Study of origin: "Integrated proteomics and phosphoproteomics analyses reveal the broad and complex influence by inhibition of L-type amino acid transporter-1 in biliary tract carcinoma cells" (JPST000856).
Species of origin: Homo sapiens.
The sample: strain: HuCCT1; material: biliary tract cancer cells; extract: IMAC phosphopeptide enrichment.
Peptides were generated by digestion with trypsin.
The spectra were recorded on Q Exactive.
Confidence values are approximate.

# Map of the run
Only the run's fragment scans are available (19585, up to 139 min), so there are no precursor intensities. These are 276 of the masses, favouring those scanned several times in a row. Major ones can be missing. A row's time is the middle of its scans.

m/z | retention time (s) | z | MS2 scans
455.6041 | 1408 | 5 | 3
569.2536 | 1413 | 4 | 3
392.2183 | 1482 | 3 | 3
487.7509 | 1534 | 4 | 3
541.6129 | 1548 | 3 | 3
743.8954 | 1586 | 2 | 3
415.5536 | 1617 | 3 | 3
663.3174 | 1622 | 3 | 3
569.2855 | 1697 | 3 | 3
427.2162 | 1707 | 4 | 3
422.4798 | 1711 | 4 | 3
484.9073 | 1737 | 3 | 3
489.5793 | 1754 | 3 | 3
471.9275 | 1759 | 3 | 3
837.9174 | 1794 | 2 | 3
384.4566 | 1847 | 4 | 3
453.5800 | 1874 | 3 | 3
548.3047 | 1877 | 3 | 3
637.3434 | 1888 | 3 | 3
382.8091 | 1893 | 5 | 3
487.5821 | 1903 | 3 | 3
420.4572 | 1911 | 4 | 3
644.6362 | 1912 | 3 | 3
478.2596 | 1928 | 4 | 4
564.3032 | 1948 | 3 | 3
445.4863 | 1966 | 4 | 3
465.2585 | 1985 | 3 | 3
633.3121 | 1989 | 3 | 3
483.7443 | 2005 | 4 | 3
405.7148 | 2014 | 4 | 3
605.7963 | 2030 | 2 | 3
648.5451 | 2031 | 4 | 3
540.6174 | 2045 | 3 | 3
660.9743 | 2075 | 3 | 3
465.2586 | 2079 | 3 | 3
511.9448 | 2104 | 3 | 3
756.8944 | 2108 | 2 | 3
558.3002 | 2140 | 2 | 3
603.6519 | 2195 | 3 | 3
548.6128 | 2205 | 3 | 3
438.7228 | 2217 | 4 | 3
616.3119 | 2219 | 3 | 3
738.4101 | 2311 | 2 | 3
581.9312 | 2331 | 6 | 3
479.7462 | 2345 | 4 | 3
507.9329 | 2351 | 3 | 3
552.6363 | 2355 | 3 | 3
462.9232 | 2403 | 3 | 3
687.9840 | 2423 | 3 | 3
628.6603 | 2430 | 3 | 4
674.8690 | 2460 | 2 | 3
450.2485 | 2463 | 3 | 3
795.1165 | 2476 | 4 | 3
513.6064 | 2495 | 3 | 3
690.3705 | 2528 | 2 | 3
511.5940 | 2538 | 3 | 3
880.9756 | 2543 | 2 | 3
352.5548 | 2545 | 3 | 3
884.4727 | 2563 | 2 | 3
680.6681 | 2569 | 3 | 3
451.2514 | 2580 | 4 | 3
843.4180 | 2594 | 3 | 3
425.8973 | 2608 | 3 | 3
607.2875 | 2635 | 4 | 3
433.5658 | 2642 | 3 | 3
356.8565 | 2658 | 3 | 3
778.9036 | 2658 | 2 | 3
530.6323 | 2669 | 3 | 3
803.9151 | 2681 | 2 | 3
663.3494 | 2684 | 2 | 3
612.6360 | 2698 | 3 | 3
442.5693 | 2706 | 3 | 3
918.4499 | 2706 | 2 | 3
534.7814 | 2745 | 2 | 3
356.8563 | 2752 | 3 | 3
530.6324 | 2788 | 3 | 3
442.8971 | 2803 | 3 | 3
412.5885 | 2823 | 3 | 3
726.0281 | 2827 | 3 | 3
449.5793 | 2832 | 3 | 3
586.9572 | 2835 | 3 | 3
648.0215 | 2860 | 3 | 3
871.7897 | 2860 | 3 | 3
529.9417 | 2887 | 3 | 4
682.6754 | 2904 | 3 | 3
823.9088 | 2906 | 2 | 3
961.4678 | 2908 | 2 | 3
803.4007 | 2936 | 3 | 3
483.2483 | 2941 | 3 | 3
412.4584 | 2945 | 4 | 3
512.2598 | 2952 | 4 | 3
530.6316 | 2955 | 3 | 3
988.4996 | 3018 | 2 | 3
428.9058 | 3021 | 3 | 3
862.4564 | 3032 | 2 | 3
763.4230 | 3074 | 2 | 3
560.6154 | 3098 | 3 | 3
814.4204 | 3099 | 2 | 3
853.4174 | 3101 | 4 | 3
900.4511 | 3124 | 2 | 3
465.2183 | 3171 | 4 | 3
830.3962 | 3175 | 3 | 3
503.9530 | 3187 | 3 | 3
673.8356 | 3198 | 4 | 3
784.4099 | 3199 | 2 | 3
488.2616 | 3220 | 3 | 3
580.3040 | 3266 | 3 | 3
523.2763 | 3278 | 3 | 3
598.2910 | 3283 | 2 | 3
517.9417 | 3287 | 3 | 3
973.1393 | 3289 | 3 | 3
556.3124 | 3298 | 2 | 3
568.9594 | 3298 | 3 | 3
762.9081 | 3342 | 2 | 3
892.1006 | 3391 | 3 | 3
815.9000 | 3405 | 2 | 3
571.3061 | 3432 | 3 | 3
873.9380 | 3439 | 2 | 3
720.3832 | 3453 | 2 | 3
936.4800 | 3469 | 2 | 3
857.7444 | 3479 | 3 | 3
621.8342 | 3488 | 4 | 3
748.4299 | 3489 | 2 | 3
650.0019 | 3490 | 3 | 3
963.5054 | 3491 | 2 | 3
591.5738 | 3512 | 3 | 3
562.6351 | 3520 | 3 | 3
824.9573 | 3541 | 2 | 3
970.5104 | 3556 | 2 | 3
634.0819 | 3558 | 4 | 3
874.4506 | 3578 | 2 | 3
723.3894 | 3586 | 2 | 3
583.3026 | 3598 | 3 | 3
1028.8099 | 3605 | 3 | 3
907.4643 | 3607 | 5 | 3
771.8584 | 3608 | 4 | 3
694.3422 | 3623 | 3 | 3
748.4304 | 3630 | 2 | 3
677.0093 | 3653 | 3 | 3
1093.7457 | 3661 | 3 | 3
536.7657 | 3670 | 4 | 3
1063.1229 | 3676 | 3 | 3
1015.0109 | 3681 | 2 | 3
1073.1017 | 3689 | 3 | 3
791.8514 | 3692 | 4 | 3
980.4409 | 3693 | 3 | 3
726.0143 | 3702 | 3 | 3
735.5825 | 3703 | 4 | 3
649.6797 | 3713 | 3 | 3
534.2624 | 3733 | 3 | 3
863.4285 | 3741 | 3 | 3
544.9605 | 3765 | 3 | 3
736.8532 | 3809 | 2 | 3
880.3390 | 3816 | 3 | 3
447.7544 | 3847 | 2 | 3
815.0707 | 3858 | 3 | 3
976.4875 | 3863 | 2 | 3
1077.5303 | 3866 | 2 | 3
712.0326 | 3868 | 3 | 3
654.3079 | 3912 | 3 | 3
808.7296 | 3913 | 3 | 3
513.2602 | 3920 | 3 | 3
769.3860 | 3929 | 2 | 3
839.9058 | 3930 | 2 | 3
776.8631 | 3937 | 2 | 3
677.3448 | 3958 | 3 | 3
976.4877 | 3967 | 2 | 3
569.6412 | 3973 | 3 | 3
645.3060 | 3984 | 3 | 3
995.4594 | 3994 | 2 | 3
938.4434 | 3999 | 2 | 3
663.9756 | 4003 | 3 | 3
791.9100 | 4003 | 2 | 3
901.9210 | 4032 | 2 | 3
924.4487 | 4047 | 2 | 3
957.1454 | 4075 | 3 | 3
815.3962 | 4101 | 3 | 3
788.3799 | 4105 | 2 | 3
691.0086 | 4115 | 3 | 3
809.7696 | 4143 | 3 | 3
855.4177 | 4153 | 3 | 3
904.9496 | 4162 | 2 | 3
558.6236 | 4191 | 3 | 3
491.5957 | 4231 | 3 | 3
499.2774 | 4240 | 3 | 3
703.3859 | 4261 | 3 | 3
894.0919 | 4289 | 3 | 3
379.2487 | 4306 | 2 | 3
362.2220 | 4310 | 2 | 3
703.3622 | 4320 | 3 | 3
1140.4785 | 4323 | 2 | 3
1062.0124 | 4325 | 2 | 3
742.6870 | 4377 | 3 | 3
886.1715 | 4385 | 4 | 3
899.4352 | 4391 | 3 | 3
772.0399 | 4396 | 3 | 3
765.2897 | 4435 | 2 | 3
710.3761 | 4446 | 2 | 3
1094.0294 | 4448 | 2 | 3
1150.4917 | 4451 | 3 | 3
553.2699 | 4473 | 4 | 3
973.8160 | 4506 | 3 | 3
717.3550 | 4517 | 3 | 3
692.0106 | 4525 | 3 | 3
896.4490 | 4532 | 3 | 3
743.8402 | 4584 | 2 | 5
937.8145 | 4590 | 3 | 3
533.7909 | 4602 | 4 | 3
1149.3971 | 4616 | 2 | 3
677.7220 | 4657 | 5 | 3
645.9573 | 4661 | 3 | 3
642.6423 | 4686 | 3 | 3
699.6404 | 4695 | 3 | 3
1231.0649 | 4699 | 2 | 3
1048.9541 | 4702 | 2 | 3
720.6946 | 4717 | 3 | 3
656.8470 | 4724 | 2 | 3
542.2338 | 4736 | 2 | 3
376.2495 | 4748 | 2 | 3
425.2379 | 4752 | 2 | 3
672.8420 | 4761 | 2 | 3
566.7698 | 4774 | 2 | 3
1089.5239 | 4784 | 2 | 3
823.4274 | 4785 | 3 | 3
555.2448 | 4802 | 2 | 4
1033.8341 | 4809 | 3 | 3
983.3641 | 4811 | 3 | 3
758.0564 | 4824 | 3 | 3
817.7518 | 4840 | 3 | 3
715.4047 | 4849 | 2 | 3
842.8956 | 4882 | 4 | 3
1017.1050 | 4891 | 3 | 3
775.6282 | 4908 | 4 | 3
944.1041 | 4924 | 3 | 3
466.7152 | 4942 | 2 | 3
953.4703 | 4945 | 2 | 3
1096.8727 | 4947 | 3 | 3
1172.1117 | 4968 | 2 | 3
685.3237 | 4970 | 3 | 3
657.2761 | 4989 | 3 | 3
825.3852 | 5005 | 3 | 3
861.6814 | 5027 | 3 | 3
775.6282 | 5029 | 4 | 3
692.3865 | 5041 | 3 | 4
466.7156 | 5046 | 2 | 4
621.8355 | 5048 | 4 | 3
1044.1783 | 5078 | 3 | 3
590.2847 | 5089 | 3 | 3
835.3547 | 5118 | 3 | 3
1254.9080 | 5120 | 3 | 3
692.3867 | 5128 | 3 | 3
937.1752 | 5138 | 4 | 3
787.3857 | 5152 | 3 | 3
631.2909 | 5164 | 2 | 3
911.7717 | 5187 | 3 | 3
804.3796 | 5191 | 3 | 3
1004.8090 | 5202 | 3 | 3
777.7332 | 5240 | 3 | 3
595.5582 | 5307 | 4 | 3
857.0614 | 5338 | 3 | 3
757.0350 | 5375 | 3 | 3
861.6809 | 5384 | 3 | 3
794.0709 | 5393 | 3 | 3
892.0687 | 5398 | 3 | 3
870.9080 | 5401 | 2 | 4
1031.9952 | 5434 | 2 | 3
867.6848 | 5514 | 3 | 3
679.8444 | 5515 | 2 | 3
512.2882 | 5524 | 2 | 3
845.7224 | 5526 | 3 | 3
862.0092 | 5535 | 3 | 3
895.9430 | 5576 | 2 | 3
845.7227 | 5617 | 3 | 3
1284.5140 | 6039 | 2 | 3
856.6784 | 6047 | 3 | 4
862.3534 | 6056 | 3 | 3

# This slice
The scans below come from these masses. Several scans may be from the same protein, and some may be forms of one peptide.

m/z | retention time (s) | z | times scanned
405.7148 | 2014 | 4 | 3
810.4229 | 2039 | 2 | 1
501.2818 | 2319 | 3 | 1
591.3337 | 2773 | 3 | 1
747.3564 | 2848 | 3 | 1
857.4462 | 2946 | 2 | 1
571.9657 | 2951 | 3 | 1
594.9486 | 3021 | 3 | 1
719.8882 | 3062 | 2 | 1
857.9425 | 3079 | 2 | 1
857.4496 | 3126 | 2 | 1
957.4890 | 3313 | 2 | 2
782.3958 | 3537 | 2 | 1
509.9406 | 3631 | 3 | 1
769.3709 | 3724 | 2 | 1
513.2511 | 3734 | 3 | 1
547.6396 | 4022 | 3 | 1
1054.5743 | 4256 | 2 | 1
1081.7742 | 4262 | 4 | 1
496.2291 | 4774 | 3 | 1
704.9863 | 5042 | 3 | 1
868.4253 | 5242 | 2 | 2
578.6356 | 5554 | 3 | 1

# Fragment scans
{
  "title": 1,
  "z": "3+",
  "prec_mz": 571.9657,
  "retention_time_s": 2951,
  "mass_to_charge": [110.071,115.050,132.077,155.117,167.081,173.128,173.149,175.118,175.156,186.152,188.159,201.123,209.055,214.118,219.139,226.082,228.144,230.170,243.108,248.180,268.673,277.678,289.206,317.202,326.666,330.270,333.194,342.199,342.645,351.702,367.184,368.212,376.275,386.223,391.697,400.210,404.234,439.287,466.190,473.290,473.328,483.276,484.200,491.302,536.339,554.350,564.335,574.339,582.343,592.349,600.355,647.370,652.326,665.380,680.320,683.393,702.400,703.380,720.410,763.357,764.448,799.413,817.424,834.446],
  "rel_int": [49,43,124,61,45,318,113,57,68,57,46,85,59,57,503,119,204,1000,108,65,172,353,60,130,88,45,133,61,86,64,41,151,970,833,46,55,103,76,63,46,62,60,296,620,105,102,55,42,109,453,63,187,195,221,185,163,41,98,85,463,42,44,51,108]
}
Labelled peaks: 376.275 (y1); 491.302 (y2); 592.349 (y3); 720.410 (y4); 834.446 (y5); 317.202 (b1); 484.200 (b2); 680.320 (b4); 473.290 (y2-H2O); 574.339 (y3-H2O); 702.400 (y4-H2O); 703.380 (y4-NH3); 351.702 (y4-H2O^2); 817.424 (y5-NH3); 386.223 (b2-H3PO4); 466.190 (b2-H2O); 483.276 (b3-H3PO4); 582.343 (b4-H3PO4); 683.393 (b5-H3PO4); 763.357 (b5-H2O); 289.206 (a1); 652.326 (a4); 173.128 (int VT-CO); 201.123 (int VT); 214.118 (int VN); 243.108 (int NQ); 230.170 (cleaved tag)
Candidate sequences:
#1 [TMT6plex]-SS[Phospho]PVTVNQTDK[TMT6plex], very strong, 99%

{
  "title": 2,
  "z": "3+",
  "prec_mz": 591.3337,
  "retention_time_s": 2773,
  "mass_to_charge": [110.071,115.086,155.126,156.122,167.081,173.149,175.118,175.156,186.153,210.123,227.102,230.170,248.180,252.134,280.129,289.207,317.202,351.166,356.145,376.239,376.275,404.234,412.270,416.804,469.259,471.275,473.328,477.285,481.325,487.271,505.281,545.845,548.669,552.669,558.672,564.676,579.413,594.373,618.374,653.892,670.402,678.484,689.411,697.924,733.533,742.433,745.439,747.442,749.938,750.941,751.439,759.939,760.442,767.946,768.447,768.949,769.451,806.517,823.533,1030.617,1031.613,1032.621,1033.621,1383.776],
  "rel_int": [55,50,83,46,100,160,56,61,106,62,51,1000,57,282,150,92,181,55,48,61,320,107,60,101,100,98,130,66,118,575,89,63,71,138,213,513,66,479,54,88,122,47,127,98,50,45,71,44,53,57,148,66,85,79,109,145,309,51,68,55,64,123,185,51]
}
Labelled peaks: 376.275 (y1); 733.533 (y2); 416.804 (y3^2); 481.325 (y4^2); 545.845 (y5^2); 594.373 (y6^2); 317.202 (b1); 404.234 (b2); 487.271 (b3-H3PO4); 289.207 (a1); 376.239 (a2); 558.672 (precursor-H3PO4^3); 356.145 (int PEE); 230.170 (cleaved tag)
Candidate sequences:
#1 [TMT6plex]-SST[Phospho]PEEVK[TMT6plex]K[TMT6plex], very strong, 98%

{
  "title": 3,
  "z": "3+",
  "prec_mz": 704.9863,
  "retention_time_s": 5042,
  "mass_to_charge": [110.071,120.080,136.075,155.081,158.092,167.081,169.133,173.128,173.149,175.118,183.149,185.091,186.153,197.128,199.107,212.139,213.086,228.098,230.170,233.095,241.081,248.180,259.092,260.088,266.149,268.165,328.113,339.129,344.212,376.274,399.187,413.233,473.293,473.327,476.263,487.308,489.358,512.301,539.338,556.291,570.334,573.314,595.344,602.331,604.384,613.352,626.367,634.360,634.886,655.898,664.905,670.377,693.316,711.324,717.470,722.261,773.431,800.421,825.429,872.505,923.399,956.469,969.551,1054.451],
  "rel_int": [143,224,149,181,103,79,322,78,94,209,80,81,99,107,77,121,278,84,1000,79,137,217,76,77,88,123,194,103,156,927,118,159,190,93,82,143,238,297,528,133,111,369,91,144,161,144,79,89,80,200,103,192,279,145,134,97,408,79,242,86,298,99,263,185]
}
Labelled peaks: 376.274 (y1); 539.338 (y2); 670.377 (y3); 344.212 (b1); 711.324 (b4); 923.399 (b6); 1054.451 (b7); 413.233 (b2-H3PO4); 512.301 (b3-H3PO4); 613.352 (b4-H3PO4); 693.316 (b4-H2O); 825.429 (b6-H3PO4); 956.469 (b7-H3PO4); 136.075 (immonium Y); 230.170 (cleaved tag)
Candidate sequences:
#1 [TMT6plex]-NS[Phospho]VTPDMMEEMYK[TMT6plex], very strong, 98%

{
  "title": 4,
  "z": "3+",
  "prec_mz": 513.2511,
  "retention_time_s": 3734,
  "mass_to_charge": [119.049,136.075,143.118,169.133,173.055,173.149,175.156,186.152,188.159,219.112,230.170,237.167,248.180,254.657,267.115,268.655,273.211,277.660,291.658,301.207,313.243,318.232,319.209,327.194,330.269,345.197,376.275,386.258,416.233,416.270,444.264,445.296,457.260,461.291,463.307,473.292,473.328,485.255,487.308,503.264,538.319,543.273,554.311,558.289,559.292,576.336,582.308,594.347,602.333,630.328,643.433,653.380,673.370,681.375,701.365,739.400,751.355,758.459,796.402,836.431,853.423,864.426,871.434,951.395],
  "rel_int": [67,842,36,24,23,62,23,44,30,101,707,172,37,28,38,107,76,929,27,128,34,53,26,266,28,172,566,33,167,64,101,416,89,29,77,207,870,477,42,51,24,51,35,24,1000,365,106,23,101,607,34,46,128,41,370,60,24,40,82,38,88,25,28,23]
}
Labelled peaks: 376.275 (y1); 543.273 (y2); 345.197 (b1); 444.264 (b2); 559.292 (b3); 630.328 (b4); 701.365 (b5); 864.426 (b6); 445.296 (y2-H3PO4); 576.336 (y3-H3PO4); 739.400 (y4-H3PO4); 416.270 (a2); 602.333 (a4); 673.370 (a5); 836.431 (a6); 136.075 (immonium Y); 230.170 (cleaved tag)
Candidate sequences:
#1 [TMT6plex]-DVDAAYMS[Phospho]K[TMT6plex], very strong, 99%

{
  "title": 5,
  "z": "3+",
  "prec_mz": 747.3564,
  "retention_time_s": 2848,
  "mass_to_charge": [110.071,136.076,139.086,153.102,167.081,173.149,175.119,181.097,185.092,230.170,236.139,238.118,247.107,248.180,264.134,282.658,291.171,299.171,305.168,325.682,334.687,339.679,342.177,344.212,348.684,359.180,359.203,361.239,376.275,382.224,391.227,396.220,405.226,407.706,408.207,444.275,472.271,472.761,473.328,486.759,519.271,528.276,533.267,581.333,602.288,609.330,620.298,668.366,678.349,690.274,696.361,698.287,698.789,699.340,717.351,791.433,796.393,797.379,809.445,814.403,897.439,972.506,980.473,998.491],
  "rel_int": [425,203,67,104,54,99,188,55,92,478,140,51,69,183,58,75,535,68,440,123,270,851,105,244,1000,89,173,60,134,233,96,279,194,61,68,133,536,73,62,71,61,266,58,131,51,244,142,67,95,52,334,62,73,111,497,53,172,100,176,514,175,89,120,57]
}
Labelled peaks: 175.119 (y1); 359.203 (y3); 533.267 (y5); 620.298 (y6); 717.351 (y7); 359.180 (y7^2); 814.403 (y8); 407.706 (y8^2); 344.212 (b1); 472.271 (b2); 609.330 (b3); 305.168 (b3^2); 696.361 (b4); 348.684 (b4^2); 809.445 (b5); 405.226 (b5^2); 972.506 (b6); 486.759 (b6^2); 342.177 (y3-NH3); 602.288 (y6-H2O); 699.340 (y7-H2O); 796.393 (y8-H2O); 797.379 (y8-NH3); 897.439 (y9-H3PO4); 998.491 (y10-H3PO4); 678.349 (b4-H2O); 339.679 (b4-H2O^2); 791.433 (b5-H2O); 396.220 (b5-H2O^2); 528.276 (b7-H2O^2); 444.275 (a2); 581.333 (a3); 668.366 (a4); 167.081 (int PS-H2O); 185.092 (int PS); 110.071 (immonium H); 136.076 (immonium Y); 230.170 (cleaved tag)
Candidate sequences:
#1 [TMT6plex]-NQHSLYTATT[Phospho]PPSSSPSR, strong, 90%

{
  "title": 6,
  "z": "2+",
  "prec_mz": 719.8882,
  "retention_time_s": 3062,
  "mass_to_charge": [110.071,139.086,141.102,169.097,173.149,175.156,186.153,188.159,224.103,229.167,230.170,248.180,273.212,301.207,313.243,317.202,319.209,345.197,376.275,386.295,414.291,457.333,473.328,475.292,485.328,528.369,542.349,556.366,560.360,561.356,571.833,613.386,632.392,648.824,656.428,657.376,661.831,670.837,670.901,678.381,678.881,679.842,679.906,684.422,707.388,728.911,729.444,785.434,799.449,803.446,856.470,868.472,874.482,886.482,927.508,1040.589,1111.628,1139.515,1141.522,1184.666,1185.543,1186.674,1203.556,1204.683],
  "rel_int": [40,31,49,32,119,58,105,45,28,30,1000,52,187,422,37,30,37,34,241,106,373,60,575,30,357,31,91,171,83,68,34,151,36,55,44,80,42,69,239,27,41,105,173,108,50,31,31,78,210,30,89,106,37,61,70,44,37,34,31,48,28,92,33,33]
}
Labelled peaks: 376.275 (y1); 473.328 (y2); 301.207 (b1); 414.291 (b2); 485.328 (b3); 556.366 (b4); 613.386 (b5); 684.422 (b6); 799.449 (b7); 542.349 (y3-H3PO4); 657.376 (y4-H3PO4); 785.434 (y6-H3PO4); 856.470 (y7-H3PO4); 927.508 (y8-H3PO4); 1040.589 (y9-H3PO4); 868.472 (b8-H3PO4); 273.212 (a1); 386.295 (a2); 457.333 (a3); 528.369 (a4); 656.428 (a6); 670.901 (precursor-H3PO4^2); 230.170 (cleaved tag)
Candidate sequences:
#1 [TMT6plex]-ALAAGADS[Phospho]PK[TMT6plex], very strong, 99%

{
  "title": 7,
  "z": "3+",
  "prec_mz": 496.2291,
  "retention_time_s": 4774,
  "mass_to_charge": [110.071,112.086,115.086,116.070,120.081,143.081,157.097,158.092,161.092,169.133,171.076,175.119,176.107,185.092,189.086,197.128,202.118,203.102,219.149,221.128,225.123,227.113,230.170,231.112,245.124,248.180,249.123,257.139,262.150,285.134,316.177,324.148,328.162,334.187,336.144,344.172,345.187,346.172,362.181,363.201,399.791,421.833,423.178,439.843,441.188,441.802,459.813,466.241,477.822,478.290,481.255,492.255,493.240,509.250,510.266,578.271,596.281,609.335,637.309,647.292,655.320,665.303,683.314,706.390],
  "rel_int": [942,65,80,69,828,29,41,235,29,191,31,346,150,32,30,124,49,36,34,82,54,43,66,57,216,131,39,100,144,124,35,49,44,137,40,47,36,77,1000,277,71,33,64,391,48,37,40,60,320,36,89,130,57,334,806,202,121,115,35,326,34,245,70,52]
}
Labelled peaks: 175.119 (y1); 262.150 (y2); 363.201 (y3); 510.266 (y4); 609.335 (y5); 706.390 (y6); 158.092 (y1-NH3); 245.124 (y2-NH3); 345.187 (y3-H2O); 346.172 (y3-NH3); 492.255 (y4-H2O); 493.240 (y4-NH3); 225.123 (b2-H3PO4); 362.181 (b3-H3PO4); 509.250 (b4-H3PO4); 596.281 (b5-H3PO4); 683.314 (b6-H3PO4); 157.097 (int SP-CO); 161.092 (int TS-CO); 169.133 (int PV-CO); 171.076 (int TS-H2O); 185.092 (int SP); 189.086 (int TS); 197.128 (int PV); 221.128 (int FT-CO); 231.112 (int FT-H2O); 249.123 (int FT); 257.139 (int HF-CO); 285.134 (int HF); 110.071 (immonium H); 112.086 (immonium R-NH3); 120.081 (immonium F)
Candidate sequences:
#1 [Acetyl]-S[Phospho]IHFSSPVFTSR, strong, 90%
#2 [Acetyl]-SIHFSS[Phospho]PVFTSR, very weak, 5%

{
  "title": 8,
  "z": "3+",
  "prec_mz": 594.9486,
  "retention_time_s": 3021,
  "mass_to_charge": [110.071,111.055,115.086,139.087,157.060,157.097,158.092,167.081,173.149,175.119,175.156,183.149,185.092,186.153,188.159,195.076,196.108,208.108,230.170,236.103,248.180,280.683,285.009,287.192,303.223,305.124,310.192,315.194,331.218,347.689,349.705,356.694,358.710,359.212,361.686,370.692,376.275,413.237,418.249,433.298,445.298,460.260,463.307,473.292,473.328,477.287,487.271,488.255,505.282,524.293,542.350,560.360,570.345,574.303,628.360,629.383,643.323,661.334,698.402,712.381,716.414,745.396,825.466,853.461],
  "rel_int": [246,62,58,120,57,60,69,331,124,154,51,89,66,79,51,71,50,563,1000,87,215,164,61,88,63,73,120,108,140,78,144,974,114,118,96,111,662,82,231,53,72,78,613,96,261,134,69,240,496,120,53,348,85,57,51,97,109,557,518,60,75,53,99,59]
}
Labelled peaks: 376.275 (y1); 463.307 (y2); 560.360 (y3); 280.683 (y3^2); 331.218 (b1); 418.249 (b2); 505.282 (b3); 445.298 (y2-H2O); 542.350 (y3-H2O); 629.383 (y4-H3PO4); 315.194 (y4-H3PO4^2); 716.414 (y5-H3PO4); 358.710 (y5-H3PO4^2); 487.271 (b3-H2O); 574.303 (b4-H2O); 661.334 (b5-H3PO4); 303.223 (a1); 477.287 (a3); 230.170 (cleaved tag)
Candidate sequences:
#1 [TMT6plex]-TSSSS[Phospho]PLSS[Phospho]PSK[TMT6plex], strong, 90%
#2 [TMT6plex]-TSSS[Phospho]SPLSS[Phospho]PSK[TMT6plex], very weak, 5%

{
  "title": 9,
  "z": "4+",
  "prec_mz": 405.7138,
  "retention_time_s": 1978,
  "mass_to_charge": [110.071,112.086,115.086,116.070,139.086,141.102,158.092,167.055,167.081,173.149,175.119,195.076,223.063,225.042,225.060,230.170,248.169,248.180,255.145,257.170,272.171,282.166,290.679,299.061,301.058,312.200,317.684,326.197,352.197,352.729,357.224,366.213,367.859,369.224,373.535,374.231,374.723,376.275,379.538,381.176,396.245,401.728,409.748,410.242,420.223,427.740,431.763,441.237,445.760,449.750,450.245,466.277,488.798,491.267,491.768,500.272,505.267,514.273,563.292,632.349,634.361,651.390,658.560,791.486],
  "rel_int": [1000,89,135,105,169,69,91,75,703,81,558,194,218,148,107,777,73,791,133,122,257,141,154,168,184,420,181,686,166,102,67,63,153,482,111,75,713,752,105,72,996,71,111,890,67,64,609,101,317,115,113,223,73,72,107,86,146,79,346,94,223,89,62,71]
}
Labelled peaks: 175.119 (y1); 272.171 (y2); 369.224 (y3); 466.277 (y4); 290.679 (b3^2); 651.390 (b4); 326.197 (b4^2); 374.723 (b5^2); 410.242 (b6^2); 445.760 (b7^2); 158.092 (y1-NH3); 255.145 (y2-NH3); 352.197 (y3-NH3); 632.349 (y6-H3PO4); 500.272 (y11-H3PO4^2); 282.166 (b3-NH3^2); 634.361 (b4-NH3); 317.684 (b4-NH3^2); 366.213 (b5-NH3^2); 401.728 (b6-NH3^2); 110.071 (immonium H); 112.086 (immonium R-NH3); 230.170 (cleaved tag)
Candidate sequences:
#1 [TMT6plex]-RHGAPAAPS[Phospho]PPPR, very strong, 99%

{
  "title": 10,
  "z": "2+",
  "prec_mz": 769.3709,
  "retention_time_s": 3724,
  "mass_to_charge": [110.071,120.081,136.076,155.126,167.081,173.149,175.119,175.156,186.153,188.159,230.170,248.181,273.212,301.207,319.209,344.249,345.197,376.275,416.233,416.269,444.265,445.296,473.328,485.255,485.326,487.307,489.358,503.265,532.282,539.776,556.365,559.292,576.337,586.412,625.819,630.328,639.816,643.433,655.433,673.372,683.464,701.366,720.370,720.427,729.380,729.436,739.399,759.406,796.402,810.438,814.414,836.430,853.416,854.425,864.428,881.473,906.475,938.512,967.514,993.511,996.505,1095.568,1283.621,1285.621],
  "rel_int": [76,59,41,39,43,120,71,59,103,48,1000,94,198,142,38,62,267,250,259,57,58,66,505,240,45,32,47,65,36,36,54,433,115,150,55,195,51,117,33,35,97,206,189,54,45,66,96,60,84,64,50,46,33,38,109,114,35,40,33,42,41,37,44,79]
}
Same neutral mass as scan 4, at another charge and at about the same time. Recurring here: scan 4's b1, b2, b3, b4, b5, b6 and y1.
Labelled peaks: 376.275 (y1); 345.197 (b1); 444.265 (b2); 559.292 (b3); 630.328 (b4); 701.366 (b5); 864.428 (b6); 445.296 (y2-H3PO4); 576.337 (y3-H3PO4); 739.399 (y4-H3PO4); 810.438 (y5-H3PO4); 881.473 (y6-H3PO4); 996.505 (y7-H3PO4); 1095.568 (y8-H3PO4); 416.269 (a2); 673.372 (a5); 836.430 (a6); 136.076 (immonium Y); 230.170 (cleaved tag)
Candidate sequences:
#1 [TMT6plex]-DVDAAYMS[Phospho]K[TMT6plex], very strong, 99%

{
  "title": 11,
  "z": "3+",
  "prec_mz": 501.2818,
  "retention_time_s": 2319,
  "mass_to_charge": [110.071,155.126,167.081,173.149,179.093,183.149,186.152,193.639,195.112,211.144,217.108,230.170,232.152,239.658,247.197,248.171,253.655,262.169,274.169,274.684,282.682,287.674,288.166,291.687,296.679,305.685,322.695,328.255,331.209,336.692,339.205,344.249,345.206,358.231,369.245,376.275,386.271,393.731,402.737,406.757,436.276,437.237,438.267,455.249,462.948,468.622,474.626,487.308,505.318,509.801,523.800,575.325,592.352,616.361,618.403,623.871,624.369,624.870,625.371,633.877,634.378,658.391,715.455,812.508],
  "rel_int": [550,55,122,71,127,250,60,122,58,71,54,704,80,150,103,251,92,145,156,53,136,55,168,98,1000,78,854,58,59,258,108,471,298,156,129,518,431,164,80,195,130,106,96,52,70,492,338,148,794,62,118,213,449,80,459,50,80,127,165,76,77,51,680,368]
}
Labelled peaks: 376.275 (y1); 505.318 (y2); 618.403 (y3); 715.455 (y4); 358.231 (y4^2); 812.508 (y5); 406.757 (y5^2); 386.271 (b1); 193.639 (b1^2); 262.169 (b2^2); 487.308 (y2-H2O); 509.801 (y7-H3PO4^2); 253.655 (b2-NH3^2); 592.352 (b3-H3PO4); 296.679 (b3-H3PO4^2); 345.206 (b4-H3PO4^2); 393.731 (b5-H3PO4^2); 468.622 (precursor-H3PO4^3); 183.149 (int PI-CO); 195.112 (int PP); 211.144 (int PI); 437.237 (int PPIE); 110.071 (immonium H); 230.170 (cleaved tag)
Candidate sequences:
#1 [TMT6plex]-RHS[Phospho]PPIEK[TMT6plex], very strong, 99%

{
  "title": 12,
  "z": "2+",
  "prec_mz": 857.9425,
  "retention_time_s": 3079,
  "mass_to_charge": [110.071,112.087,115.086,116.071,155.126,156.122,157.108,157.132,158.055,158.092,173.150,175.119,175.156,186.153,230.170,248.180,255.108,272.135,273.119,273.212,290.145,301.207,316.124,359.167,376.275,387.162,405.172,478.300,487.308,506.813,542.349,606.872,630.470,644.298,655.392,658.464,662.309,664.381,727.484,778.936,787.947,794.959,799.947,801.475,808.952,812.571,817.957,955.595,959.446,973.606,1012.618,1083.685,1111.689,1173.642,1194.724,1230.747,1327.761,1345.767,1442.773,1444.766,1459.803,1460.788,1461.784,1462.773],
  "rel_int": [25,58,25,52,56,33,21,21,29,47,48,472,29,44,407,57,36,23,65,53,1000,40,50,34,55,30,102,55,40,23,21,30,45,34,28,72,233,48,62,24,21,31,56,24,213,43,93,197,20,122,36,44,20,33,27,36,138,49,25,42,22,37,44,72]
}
Labelled peaks: 175.119 (y1); 290.145 (y2); 405.172 (y3); 301.207 (b1); 658.464 (b2); 973.606 (b5); 487.308 (b5^2); 157.108 (y1-H2O); 158.092 (y1-NH3); 272.135 (y2-H2O); 273.119 (y2-NH3); 387.162 (y3-H2O); 644.298 (y6-H3PO4); 959.446 (y9-H3PO4); 727.484 (b3-H2O); 955.595 (b5-H2O); 478.300 (b5-H2O^2); 1012.618 (b6-H2O); 506.813 (b6-H2O^2); 1111.689 (b7-H2O); 606.872 (b8-H3PO4^2); 1327.761 (b9-H3PO4); 664.381 (b9-H3PO4^2); 1442.773 (b10-H3PO4); 273.212 (a1); 630.470 (a2); 808.952 (precursor-H3PO4^2); 112.087 (immonium R-NH3); 230.170 (cleaved tag)
Candidate sequences:
#1 [TMT6plex]-AK[TMT6plex]SLDGVT[Phospho]N[Deamidated]DR, strong, 90%

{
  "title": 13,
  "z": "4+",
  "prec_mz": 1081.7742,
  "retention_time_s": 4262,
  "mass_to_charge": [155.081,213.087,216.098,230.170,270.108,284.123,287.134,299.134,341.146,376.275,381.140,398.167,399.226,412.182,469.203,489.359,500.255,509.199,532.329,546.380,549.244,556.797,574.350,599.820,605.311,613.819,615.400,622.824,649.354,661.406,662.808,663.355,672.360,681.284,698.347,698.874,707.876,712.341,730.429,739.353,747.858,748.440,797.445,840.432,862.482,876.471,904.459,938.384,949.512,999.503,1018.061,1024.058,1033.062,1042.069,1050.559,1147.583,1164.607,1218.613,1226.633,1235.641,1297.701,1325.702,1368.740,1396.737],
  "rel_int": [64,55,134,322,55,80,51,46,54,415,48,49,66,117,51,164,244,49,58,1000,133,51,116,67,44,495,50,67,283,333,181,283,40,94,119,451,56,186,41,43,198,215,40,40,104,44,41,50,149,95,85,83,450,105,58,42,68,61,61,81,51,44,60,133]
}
Labelled peaks: 376.275 (y1); 489.359 (y2); 546.380 (y3); 574.350 (b3); 549.244 (b8^2); 662.808 (b10^2); 712.341 (b11^2); 747.858 (b12^2); 730.429 (y5-NH3); 797.445 (b6-H3PO4); 399.226 (b6-H3PO4^2); 999.503 (b8-H3PO4); 500.255 (b8-H3PO4^2); 556.797 (b9-H3PO4^2); 1226.633 (b10-H3PO4); 613.819 (b10-H3PO4^2); 1325.702 (b11-H3PO4); 663.355 (b11-H3PO4^2); 1396.737 (b12-H3PO4); 698.874 (b12-H3PO4^2); 739.353 (b12-NH3^2); 840.432 (b15-H3PO4^2); 904.459 (b16-H3PO4^2); 155.081 (int PG); 213.087 (int PD); 216.098 (int TN); 270.108 (int GPD); 284.123 (int PGE); 287.134 (int ANT); 341.146 (int PDQ); 398.167 (int QGPD); 412.182 (int PGEQ); 469.203 (int PGEQG); 230.170 (cleaved tag)
Candidate sequences:
#1 [TMT6plex]-STRPGS[Phospho]SDINVAPGEQGPDQEETNTLVANTSNSNGLK[TMT6plex] as its M+1 isotope, moderate, 75%
#2 [TMT6plex]-S[Phospho]TRPGSSDINVAPGEQGPDQEETNTLVANTSNSNGLK[TMT6plex] as its M+1 isotope, very weak, 5%
#3 none of these, very weak, 20%

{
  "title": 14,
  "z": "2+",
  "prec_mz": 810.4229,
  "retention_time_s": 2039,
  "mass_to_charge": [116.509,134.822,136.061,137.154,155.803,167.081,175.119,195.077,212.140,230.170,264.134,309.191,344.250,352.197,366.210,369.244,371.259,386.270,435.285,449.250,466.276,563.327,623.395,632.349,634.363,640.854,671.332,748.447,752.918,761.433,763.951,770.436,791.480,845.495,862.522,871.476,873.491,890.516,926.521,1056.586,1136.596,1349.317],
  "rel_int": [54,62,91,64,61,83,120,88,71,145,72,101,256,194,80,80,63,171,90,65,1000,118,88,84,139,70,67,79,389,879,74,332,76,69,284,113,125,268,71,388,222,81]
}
Labelled peaks: 175.119 (y1); 466.276 (y4); 386.270 (b1); 748.447 (b5); 890.516 (b7); 352.197 (y3-NH3); 449.250 (y4-NH3); 632.349 (y6-H3PO4); 871.476 (y9-H3PO4); 1136.596 (y12-H3PO4); 563.327 (b3-NH3); 634.363 (b4-NH3); 873.491 (b7-NH3); 1056.586 (b9-H3PO4); 862.522 (a7); 761.433 (precursor-H3PO4^2); 230.170 (cleaved tag)
Candidate sequences:
#1 [TMT6plex]-RHGAPAAPS[Phospho]PPPR, very strong, 99%

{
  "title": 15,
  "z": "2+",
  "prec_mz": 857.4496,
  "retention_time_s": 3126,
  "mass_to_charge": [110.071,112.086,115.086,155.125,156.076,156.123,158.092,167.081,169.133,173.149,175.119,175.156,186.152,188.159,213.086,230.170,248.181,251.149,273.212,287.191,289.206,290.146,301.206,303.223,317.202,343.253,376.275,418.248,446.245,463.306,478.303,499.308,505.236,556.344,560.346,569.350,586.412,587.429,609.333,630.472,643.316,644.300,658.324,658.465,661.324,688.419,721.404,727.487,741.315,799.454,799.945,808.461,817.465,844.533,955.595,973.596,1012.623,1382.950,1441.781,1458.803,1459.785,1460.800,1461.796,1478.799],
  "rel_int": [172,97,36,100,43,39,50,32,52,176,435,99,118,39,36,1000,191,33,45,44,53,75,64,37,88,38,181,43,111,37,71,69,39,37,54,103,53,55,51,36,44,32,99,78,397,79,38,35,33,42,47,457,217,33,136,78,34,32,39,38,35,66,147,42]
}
Against scan 12, the neutral mass is about 0.99 Da lighter. Shared peaks include that scan's b1, b2, y1 and y2.
Labelled peaks: 175.119 (y1); 290.146 (y2); 505.236 (y4); 661.324 (y6); 301.206 (b1); 658.465 (b2); 158.092 (y1-NH3); 643.316 (y6-H2O); 644.300 (y6-NH3); 727.487 (b3-H3PO4); 955.595 (b5-H3PO4); 478.303 (b5-H3PO4^2); 1012.623 (b6-H3PO4); 556.344 (b7-H3PO4^2); 721.404 (b10-H3PO4^2); 273.212 (a1); 630.472 (a2); 808.461 (precursor-H3PO4^2); 112.086 (immonium R-NH3); 230.170 (cleaved tag)
Candidate sequences:
#1 [TMT6plex]-AK[TMT6plex]S[Phospho]LDGVTNDR, very strong, 99%

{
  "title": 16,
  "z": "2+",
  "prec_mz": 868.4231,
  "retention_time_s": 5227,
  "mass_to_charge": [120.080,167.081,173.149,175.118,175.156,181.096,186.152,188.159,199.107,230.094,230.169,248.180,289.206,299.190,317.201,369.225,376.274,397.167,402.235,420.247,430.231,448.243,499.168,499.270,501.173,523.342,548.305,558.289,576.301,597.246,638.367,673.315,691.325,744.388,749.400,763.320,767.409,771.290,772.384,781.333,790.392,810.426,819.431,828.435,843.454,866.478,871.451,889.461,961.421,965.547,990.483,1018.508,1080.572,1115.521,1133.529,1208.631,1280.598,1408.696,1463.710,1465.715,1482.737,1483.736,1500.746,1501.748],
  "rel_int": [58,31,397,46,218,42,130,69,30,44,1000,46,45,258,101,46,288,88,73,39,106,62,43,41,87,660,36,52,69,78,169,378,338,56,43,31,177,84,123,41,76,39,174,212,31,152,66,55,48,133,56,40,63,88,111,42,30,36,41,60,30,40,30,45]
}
Labelled peaks: 376.274 (y1); 523.342 (y2); 638.367 (y3); 767.409 (y4); 866.478 (y5); 965.547 (y6); 1080.572 (y7); 1208.631 (y8); 397.167 (b1); 771.290 (b4); 749.400 (y4-H2O); 430.231 (b2-H3PO4); 558.289 (b3-H3PO4); 673.315 (b4-H3PO4); 772.384 (b5-H3PO4); 871.451 (b6-H3PO4); 1115.521 (b8-H3PO4); 819.431 (precursor-H3PO4^2); 120.080 (immonium F); 230.169 (cleaved tag)
Candidate sequences:
#1 [TMT6plex]-S[Phospho]MQDVVEDFK[TMT6plex], very strong, 99%

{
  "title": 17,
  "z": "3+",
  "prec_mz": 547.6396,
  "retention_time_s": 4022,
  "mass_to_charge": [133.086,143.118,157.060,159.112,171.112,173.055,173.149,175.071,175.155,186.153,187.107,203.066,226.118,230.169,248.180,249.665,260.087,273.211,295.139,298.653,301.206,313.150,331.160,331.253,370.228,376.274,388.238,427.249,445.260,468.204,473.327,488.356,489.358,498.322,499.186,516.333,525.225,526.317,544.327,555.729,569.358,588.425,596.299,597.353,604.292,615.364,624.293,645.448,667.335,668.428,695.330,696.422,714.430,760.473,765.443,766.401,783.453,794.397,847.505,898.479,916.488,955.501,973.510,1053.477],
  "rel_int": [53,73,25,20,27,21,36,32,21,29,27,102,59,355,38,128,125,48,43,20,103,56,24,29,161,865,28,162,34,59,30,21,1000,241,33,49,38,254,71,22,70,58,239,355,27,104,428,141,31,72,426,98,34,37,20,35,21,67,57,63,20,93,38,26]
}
Labelled peaks: 376.274 (y1); 489.358 (y2); 588.425 (y3); 645.448 (y4); 760.473 (y5); 847.505 (y6); 301.206 (b1); 468.204 (b2); 525.225 (b3); 624.293 (b4); 695.330 (b5); 794.397 (b6); 1053.477 (b9); 370.228 (b2-H3PO4); 427.249 (b3-H3PO4); 526.317 (b4-H3PO4); 597.353 (b5-H3PO4); 696.422 (b6-H3PO4); 783.453 (b7-H3PO4); 898.479 (b8-H3PO4); 955.501 (b9-H3PO4); 273.211 (a1); 596.299 (a4); 667.335 (a5); 766.401 (a6); 143.118 (int VA-CO); 159.112 (int VS-CO); 171.112 (int VA); 173.055 (int DG); 175.071 (int SD-CO); 187.107 (int VS); 203.066 (int SD); 260.087 (int SDG); 230.169 (cleaved tag)
Candidate sequences:
#1 [TMT6plex]-AS[Phospho]GVAVSDGVIK[TMT6plex], very strong, 99%

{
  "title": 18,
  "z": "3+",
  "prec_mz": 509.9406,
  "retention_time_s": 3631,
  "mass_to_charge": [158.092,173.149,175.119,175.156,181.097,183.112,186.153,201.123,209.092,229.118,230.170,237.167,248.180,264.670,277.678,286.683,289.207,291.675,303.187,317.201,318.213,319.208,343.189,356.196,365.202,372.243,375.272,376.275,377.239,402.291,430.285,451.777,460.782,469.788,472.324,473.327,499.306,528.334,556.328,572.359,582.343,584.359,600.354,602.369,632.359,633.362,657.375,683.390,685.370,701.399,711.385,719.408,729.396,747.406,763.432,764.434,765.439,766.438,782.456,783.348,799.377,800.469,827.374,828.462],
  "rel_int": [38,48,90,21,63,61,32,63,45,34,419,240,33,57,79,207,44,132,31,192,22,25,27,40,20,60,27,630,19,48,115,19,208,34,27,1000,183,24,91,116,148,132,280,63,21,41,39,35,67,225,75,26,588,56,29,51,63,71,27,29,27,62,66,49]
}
Labelled peaks: 376.275 (y1); 473.327 (y2); 237.167 (y2^2); 602.369 (y3); 317.201 (b1); 430.285 (b2); 827.374 (b5); 584.359 (y3-H2O); 499.306 (b3-H3PO4); 600.354 (b4-H3PO4); 729.396 (b5-H3PO4); 828.462 (b6-H3PO4); 289.207 (a1); 402.291 (a2); 799.377 (a5); 201.123 (int EV-CO); 229.118 (int EV); 230.170 (cleaved tag)
Candidate sequences:
#1 [TMT6plex]-SLS[Phospho]TEVEPK[TMT6plex], moderate, 70%
#2 [TMT6plex]-SLST[Phospho]EVEPK[TMT6plex], very weak, 25%

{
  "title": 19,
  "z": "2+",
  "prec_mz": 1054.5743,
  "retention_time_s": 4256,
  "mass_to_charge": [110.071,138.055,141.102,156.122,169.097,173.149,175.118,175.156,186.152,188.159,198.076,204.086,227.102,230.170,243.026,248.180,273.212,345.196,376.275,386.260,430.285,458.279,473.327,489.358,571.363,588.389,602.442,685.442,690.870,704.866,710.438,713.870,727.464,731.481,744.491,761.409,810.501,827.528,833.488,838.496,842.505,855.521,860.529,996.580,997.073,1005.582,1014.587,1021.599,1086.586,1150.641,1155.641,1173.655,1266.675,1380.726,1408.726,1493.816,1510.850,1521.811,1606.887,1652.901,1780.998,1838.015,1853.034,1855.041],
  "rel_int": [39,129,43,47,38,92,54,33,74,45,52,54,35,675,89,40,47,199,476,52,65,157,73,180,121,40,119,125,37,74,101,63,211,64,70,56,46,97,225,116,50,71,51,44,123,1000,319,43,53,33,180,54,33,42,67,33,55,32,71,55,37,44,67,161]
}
Labelled peaks: 376.275 (y1); 489.358 (y2); 602.442 (y3); 731.481 (y4); 860.529 (y5); 345.196 (b1); 458.279 (b2); 571.363 (b3); 727.464 (b4); 855.521 (b5); 1155.641 (y8-H3PO4); 833.488 (y12-H3PO4^2); 710.438 (b4-NH3); 838.496 (b5-NH3); 1021.599 (b7-H3PO4); 1150.641 (b8-H3PO4); 1408.726 (b10-H3PO4); 704.866 (b10-H3PO4^2); 1521.811 (b11-H3PO4); 761.409 (b11-H3PO4^2); 430.285 (a2); 827.528 (a5); 1005.582 (precursor-H3PO4^2); 230.170 (cleaved tag)
Candidate sequences:
#1 [TMT6plex]-DIIRQPS[Phospho]EEEIIK[TMT6plex], very strong, 99%

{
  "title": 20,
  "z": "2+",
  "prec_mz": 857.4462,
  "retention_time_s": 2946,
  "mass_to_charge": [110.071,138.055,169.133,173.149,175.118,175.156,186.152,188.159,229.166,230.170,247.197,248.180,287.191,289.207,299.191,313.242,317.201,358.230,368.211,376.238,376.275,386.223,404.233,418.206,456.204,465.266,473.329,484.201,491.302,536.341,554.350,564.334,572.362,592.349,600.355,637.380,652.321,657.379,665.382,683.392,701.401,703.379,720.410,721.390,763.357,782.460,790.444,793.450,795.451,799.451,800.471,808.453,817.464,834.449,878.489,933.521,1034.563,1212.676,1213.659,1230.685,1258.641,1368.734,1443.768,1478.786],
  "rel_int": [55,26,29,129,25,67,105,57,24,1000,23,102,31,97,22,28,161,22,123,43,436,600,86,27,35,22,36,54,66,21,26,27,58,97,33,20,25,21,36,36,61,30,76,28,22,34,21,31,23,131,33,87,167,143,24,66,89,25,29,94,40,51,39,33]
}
The same neutral mass as scan 1, at another charge and at about the same time. Recurring here: that scan's b1, b2, y1, y2, y3, y4 and y5.
Labelled peaks: 376.275 (y1); 491.302 (y2); 592.349 (y3); 720.410 (y4); 834.449 (y5); 933.521 (y6); 1034.563 (y7); 1230.685 (y9); 317.201 (b1); 484.201 (b2); 703.379 (y4-NH3); 1212.676 (y9-H2O); 1213.659 (y9-NH3); 386.223 (b2-H3PO4); 683.392 (b5-H3PO4); 763.357 (b5-H2O); 782.460 (b6-H3PO4); 289.207 (a1); 456.204 (a2); 808.453 (precursor-H3PO4^2); 230.170 (cleaved tag)
Candidate sequences:
#1 [TMT6plex]-SS[Phospho]PVTVNQTDK[TMT6plex], very strong, 98%

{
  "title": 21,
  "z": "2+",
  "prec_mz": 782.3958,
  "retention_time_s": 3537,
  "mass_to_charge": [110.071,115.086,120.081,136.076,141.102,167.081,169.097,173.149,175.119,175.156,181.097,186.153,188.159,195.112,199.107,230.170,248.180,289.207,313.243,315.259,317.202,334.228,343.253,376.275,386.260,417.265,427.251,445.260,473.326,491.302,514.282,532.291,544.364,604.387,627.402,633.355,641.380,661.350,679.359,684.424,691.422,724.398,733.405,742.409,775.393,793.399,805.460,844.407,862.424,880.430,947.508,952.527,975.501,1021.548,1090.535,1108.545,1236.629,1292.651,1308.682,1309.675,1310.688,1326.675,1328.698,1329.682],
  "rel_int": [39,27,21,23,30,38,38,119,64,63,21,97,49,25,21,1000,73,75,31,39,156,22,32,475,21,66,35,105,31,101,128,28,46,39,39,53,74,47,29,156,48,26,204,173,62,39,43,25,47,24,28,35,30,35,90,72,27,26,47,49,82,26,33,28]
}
Labelled peaks: 376.275 (y1); 491.302 (y2); 604.387 (y3); 691.422 (y4); 805.460 (y5); 952.527 (y6); 317.202 (b1); 445.260 (b2); 1021.548 (y7-H3PO4); 427.251 (b2-H2O); 514.282 (b3-H3PO4); 661.350 (b4-H3PO4); 775.393 (b5-H3PO4); 862.424 (b6-H3PO4); 975.501 (b7-H3PO4); 1090.535 (b8-H3PO4); 289.207 (a1); 417.265 (a2); 733.405 (precursor-H3PO4^2); 120.081 (immonium F); 230.170 (cleaved tag)
Candidate sequences:
#1 [TMT6plex]-SQS[Phospho]FNSIDK[TMT6plex], very strong, 99%

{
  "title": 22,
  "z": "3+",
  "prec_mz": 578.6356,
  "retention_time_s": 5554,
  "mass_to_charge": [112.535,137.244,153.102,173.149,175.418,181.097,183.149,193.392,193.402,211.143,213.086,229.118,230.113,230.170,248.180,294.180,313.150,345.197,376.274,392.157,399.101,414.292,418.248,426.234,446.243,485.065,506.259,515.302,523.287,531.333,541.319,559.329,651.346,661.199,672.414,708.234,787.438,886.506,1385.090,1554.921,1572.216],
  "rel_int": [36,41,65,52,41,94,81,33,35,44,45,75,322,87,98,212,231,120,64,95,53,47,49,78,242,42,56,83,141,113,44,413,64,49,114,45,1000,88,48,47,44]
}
Labelled peaks: 230.113 (y2); 345.197 (b1); 446.243 (b2); 559.329 (b3); 672.414 (b4); 787.438 (b5); 886.506 (b6); 213.086 (y2-NH3); 313.150 (y3-H3PO4); 426.234 (y4-H3PO4); 523.287 (y5-H3PO4); 651.346 (y7-H3PO4); 541.319 (b3-H2O); 418.248 (a2); 531.333 (a3); 183.149 (int PL-CO); 211.143 (int PL); 229.118 (int ID); 392.157 (int PLT[Phospho]); 230.170 (cleaved tag)
Candidate sequences:
#1 [TMT6plex]-DTIIDVVGAPLT[Phospho]PN, very strong, 99%

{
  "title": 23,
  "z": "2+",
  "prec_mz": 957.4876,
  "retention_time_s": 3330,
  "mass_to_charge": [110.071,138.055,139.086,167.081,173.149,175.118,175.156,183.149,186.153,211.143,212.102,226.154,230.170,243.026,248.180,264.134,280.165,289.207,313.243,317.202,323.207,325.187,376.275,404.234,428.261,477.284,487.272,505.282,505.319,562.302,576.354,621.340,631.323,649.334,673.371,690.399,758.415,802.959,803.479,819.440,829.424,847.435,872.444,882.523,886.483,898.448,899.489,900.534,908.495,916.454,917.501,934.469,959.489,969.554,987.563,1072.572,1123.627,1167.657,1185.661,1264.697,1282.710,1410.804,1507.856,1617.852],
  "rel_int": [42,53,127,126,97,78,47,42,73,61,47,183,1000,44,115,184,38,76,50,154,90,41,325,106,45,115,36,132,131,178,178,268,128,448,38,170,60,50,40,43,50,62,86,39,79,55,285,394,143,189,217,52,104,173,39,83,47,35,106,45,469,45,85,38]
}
Labelled peaks: 376.275 (y1); 505.319 (y2); 576.354 (y3); 690.399 (y4); 803.479 (y5); 900.534 (y6); 317.202 (b1); 404.234 (b2); 505.282 (b3); 562.302 (b4); 649.334 (b5); 847.435 (b7); 673.371 (y4-NH3); 882.523 (y6-H2O); 969.554 (y7-H3PO4); 1167.657 (y9-H3PO4); 487.272 (b3-H2O); 631.323 (b5-H2O); 829.424 (b7-H2O); 916.454 (b8-H3PO4); 289.207 (a1); 477.284 (a3); 621.340 (a5); 819.440 (a7); 908.495 (precursor-H3PO4^2); 183.149 (int PL-CO); 211.143 (int PL); 325.187 (int PLN); 230.170 (cleaved tag)
Candidate sequences:
#1 [TMT6plex]-SSTGSPTS[Phospho]PLNAEK[TMT6plex], strong, 95%

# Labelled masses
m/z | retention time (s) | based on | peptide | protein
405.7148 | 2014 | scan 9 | [TMT6plex]-RHGAPAAPS[Phospho]PPPR | TBC1D10B
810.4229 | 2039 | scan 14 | [TMT6plex]-RHGAPAAPS[Phospho]PPPR | TBC1D10B
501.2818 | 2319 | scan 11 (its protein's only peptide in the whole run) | [TMT6plex]-RHS[Phospho]PPIEK[TMT6plex] | DCP1B (rests on one peptide)
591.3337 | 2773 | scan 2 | [TMT6plex]-SST[Phospho]PEEVK[TMT6plex]K[TMT6plex] | CFL1
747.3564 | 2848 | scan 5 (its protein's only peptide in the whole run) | [TMT6plex]-NQHSLYTATT[Phospho]PPSSSPSR | TAB3 (rests on one peptide)
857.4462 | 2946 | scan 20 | [TMT6plex]-SS[Phospho]PVTVNQTDK[TMT6plex] | NAV3
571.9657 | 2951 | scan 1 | [TMT6plex]-SS[Phospho]PVTVNQTDK[TMT6plex] | NAV3
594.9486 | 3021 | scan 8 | [TMT6plex]-TSSSS[Phospho]PLSS[Phospho]PSK[TMT6plex] (site uncertain) | TEX2
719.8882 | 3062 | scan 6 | [TMT6plex]-ALAAGADS[Phospho]PK[TMT6plex] | TBC1D10B
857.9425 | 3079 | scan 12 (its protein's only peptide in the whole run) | [TMT6plex]-AK[TMT6plex]SLDGVT[Phospho]N[Deamidated]DR | DHCR7 (rests on one peptide)
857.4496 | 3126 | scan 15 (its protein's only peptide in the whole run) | [TMT6plex]-AK[TMT6plex]S[Phospho]LDGVTNDR | DHCR7 (rests on one peptide)
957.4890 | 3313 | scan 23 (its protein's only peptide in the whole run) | [TMT6plex]-SSTGSPTS[Phospho]PLNAEK[TMT6plex] | MYLK (rests on one peptide)
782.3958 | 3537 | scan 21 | [TMT6plex]-SQS[Phospho]FNSIDK[TMT6plex] | NAV3
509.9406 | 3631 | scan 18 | [TMT6plex]-SLS[Phospho]TEVEPK[TMT6plex] (site uncertain) | TEX2
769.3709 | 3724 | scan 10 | [TMT6plex]-DVDAAYMS[Phospho]K[TMT6plex] | KRT7 (or a close relative)
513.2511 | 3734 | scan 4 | [TMT6plex]-DVDAAYMS[Phospho]K[TMT6plex] | KRT7 (or a close relative)
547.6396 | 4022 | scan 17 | [TMT6plex]-AS[Phospho]GVAVSDGVIK[TMT6plex] | CFL1
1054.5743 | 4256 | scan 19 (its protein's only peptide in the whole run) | [TMT6plex]-DIIRQPS[Phospho]EEEIIK[TMT6plex] | PEA15 (rests on one peptide)
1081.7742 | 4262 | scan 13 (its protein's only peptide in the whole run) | [TMT6plex]-STRPGS[Phospho]SDINVAPGEQGPDQEETNTLVANTSNSNGLK[TMT6plex] as its M+1 isotope (uncertain) | SLC30A1, if the peptide is right (rests on one peptide)
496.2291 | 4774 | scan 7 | [Acetyl]-S[Phospho]IHFSSPVFTSR (site uncertain) | KRT7 (or a close relative)
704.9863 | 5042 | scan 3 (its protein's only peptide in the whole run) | [TMT6plex]-NS[Phospho]VTPDMMEEMYK[TMT6plex] | RPL5 (rests on one peptide)
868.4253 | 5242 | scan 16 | [TMT6plex]-S[Phospho]MQDVVEDFK[TMT6plex] | KRT7 (or a close relative)
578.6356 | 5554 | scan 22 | [TMT6plex]-DTIIDVVGAPLT[Phospho]PN | DMAP1

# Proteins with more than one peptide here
- Scans 1, 20 and 21: 2 peptides of Neuron navigator 3 (NAV3, Q8IVL0). These scans cover residues 273-281 and 1189-1199 of its 2385 residues.
- Scans 2 and 17: 2 peptides of Cofilin-1 (CFL1, P23528). These scans cover residues 2-13 and 23-31 of its 166 residues.
- Scans 4, 7, 10 and 16: 3 peptides of Keratin, type II cytoskeletal 7 (KRT7, P08729). These scans cover residues 2-13, 168-177 and 200-208 of its 469 residues.
- Scans 6, 9 and 14: 2 peptides of TBC1 domain family member 10B (TBC1D10B, Q4KMP7). These scans cover residues 14-26 and 125-134 of its 808 residues.
- Scans 8 and 18: 2 peptides of Testis-expressed protein 2 (TEX2, Q8IWB9). These scans cover residues 158-169 and 194-202 of its 1127 residues.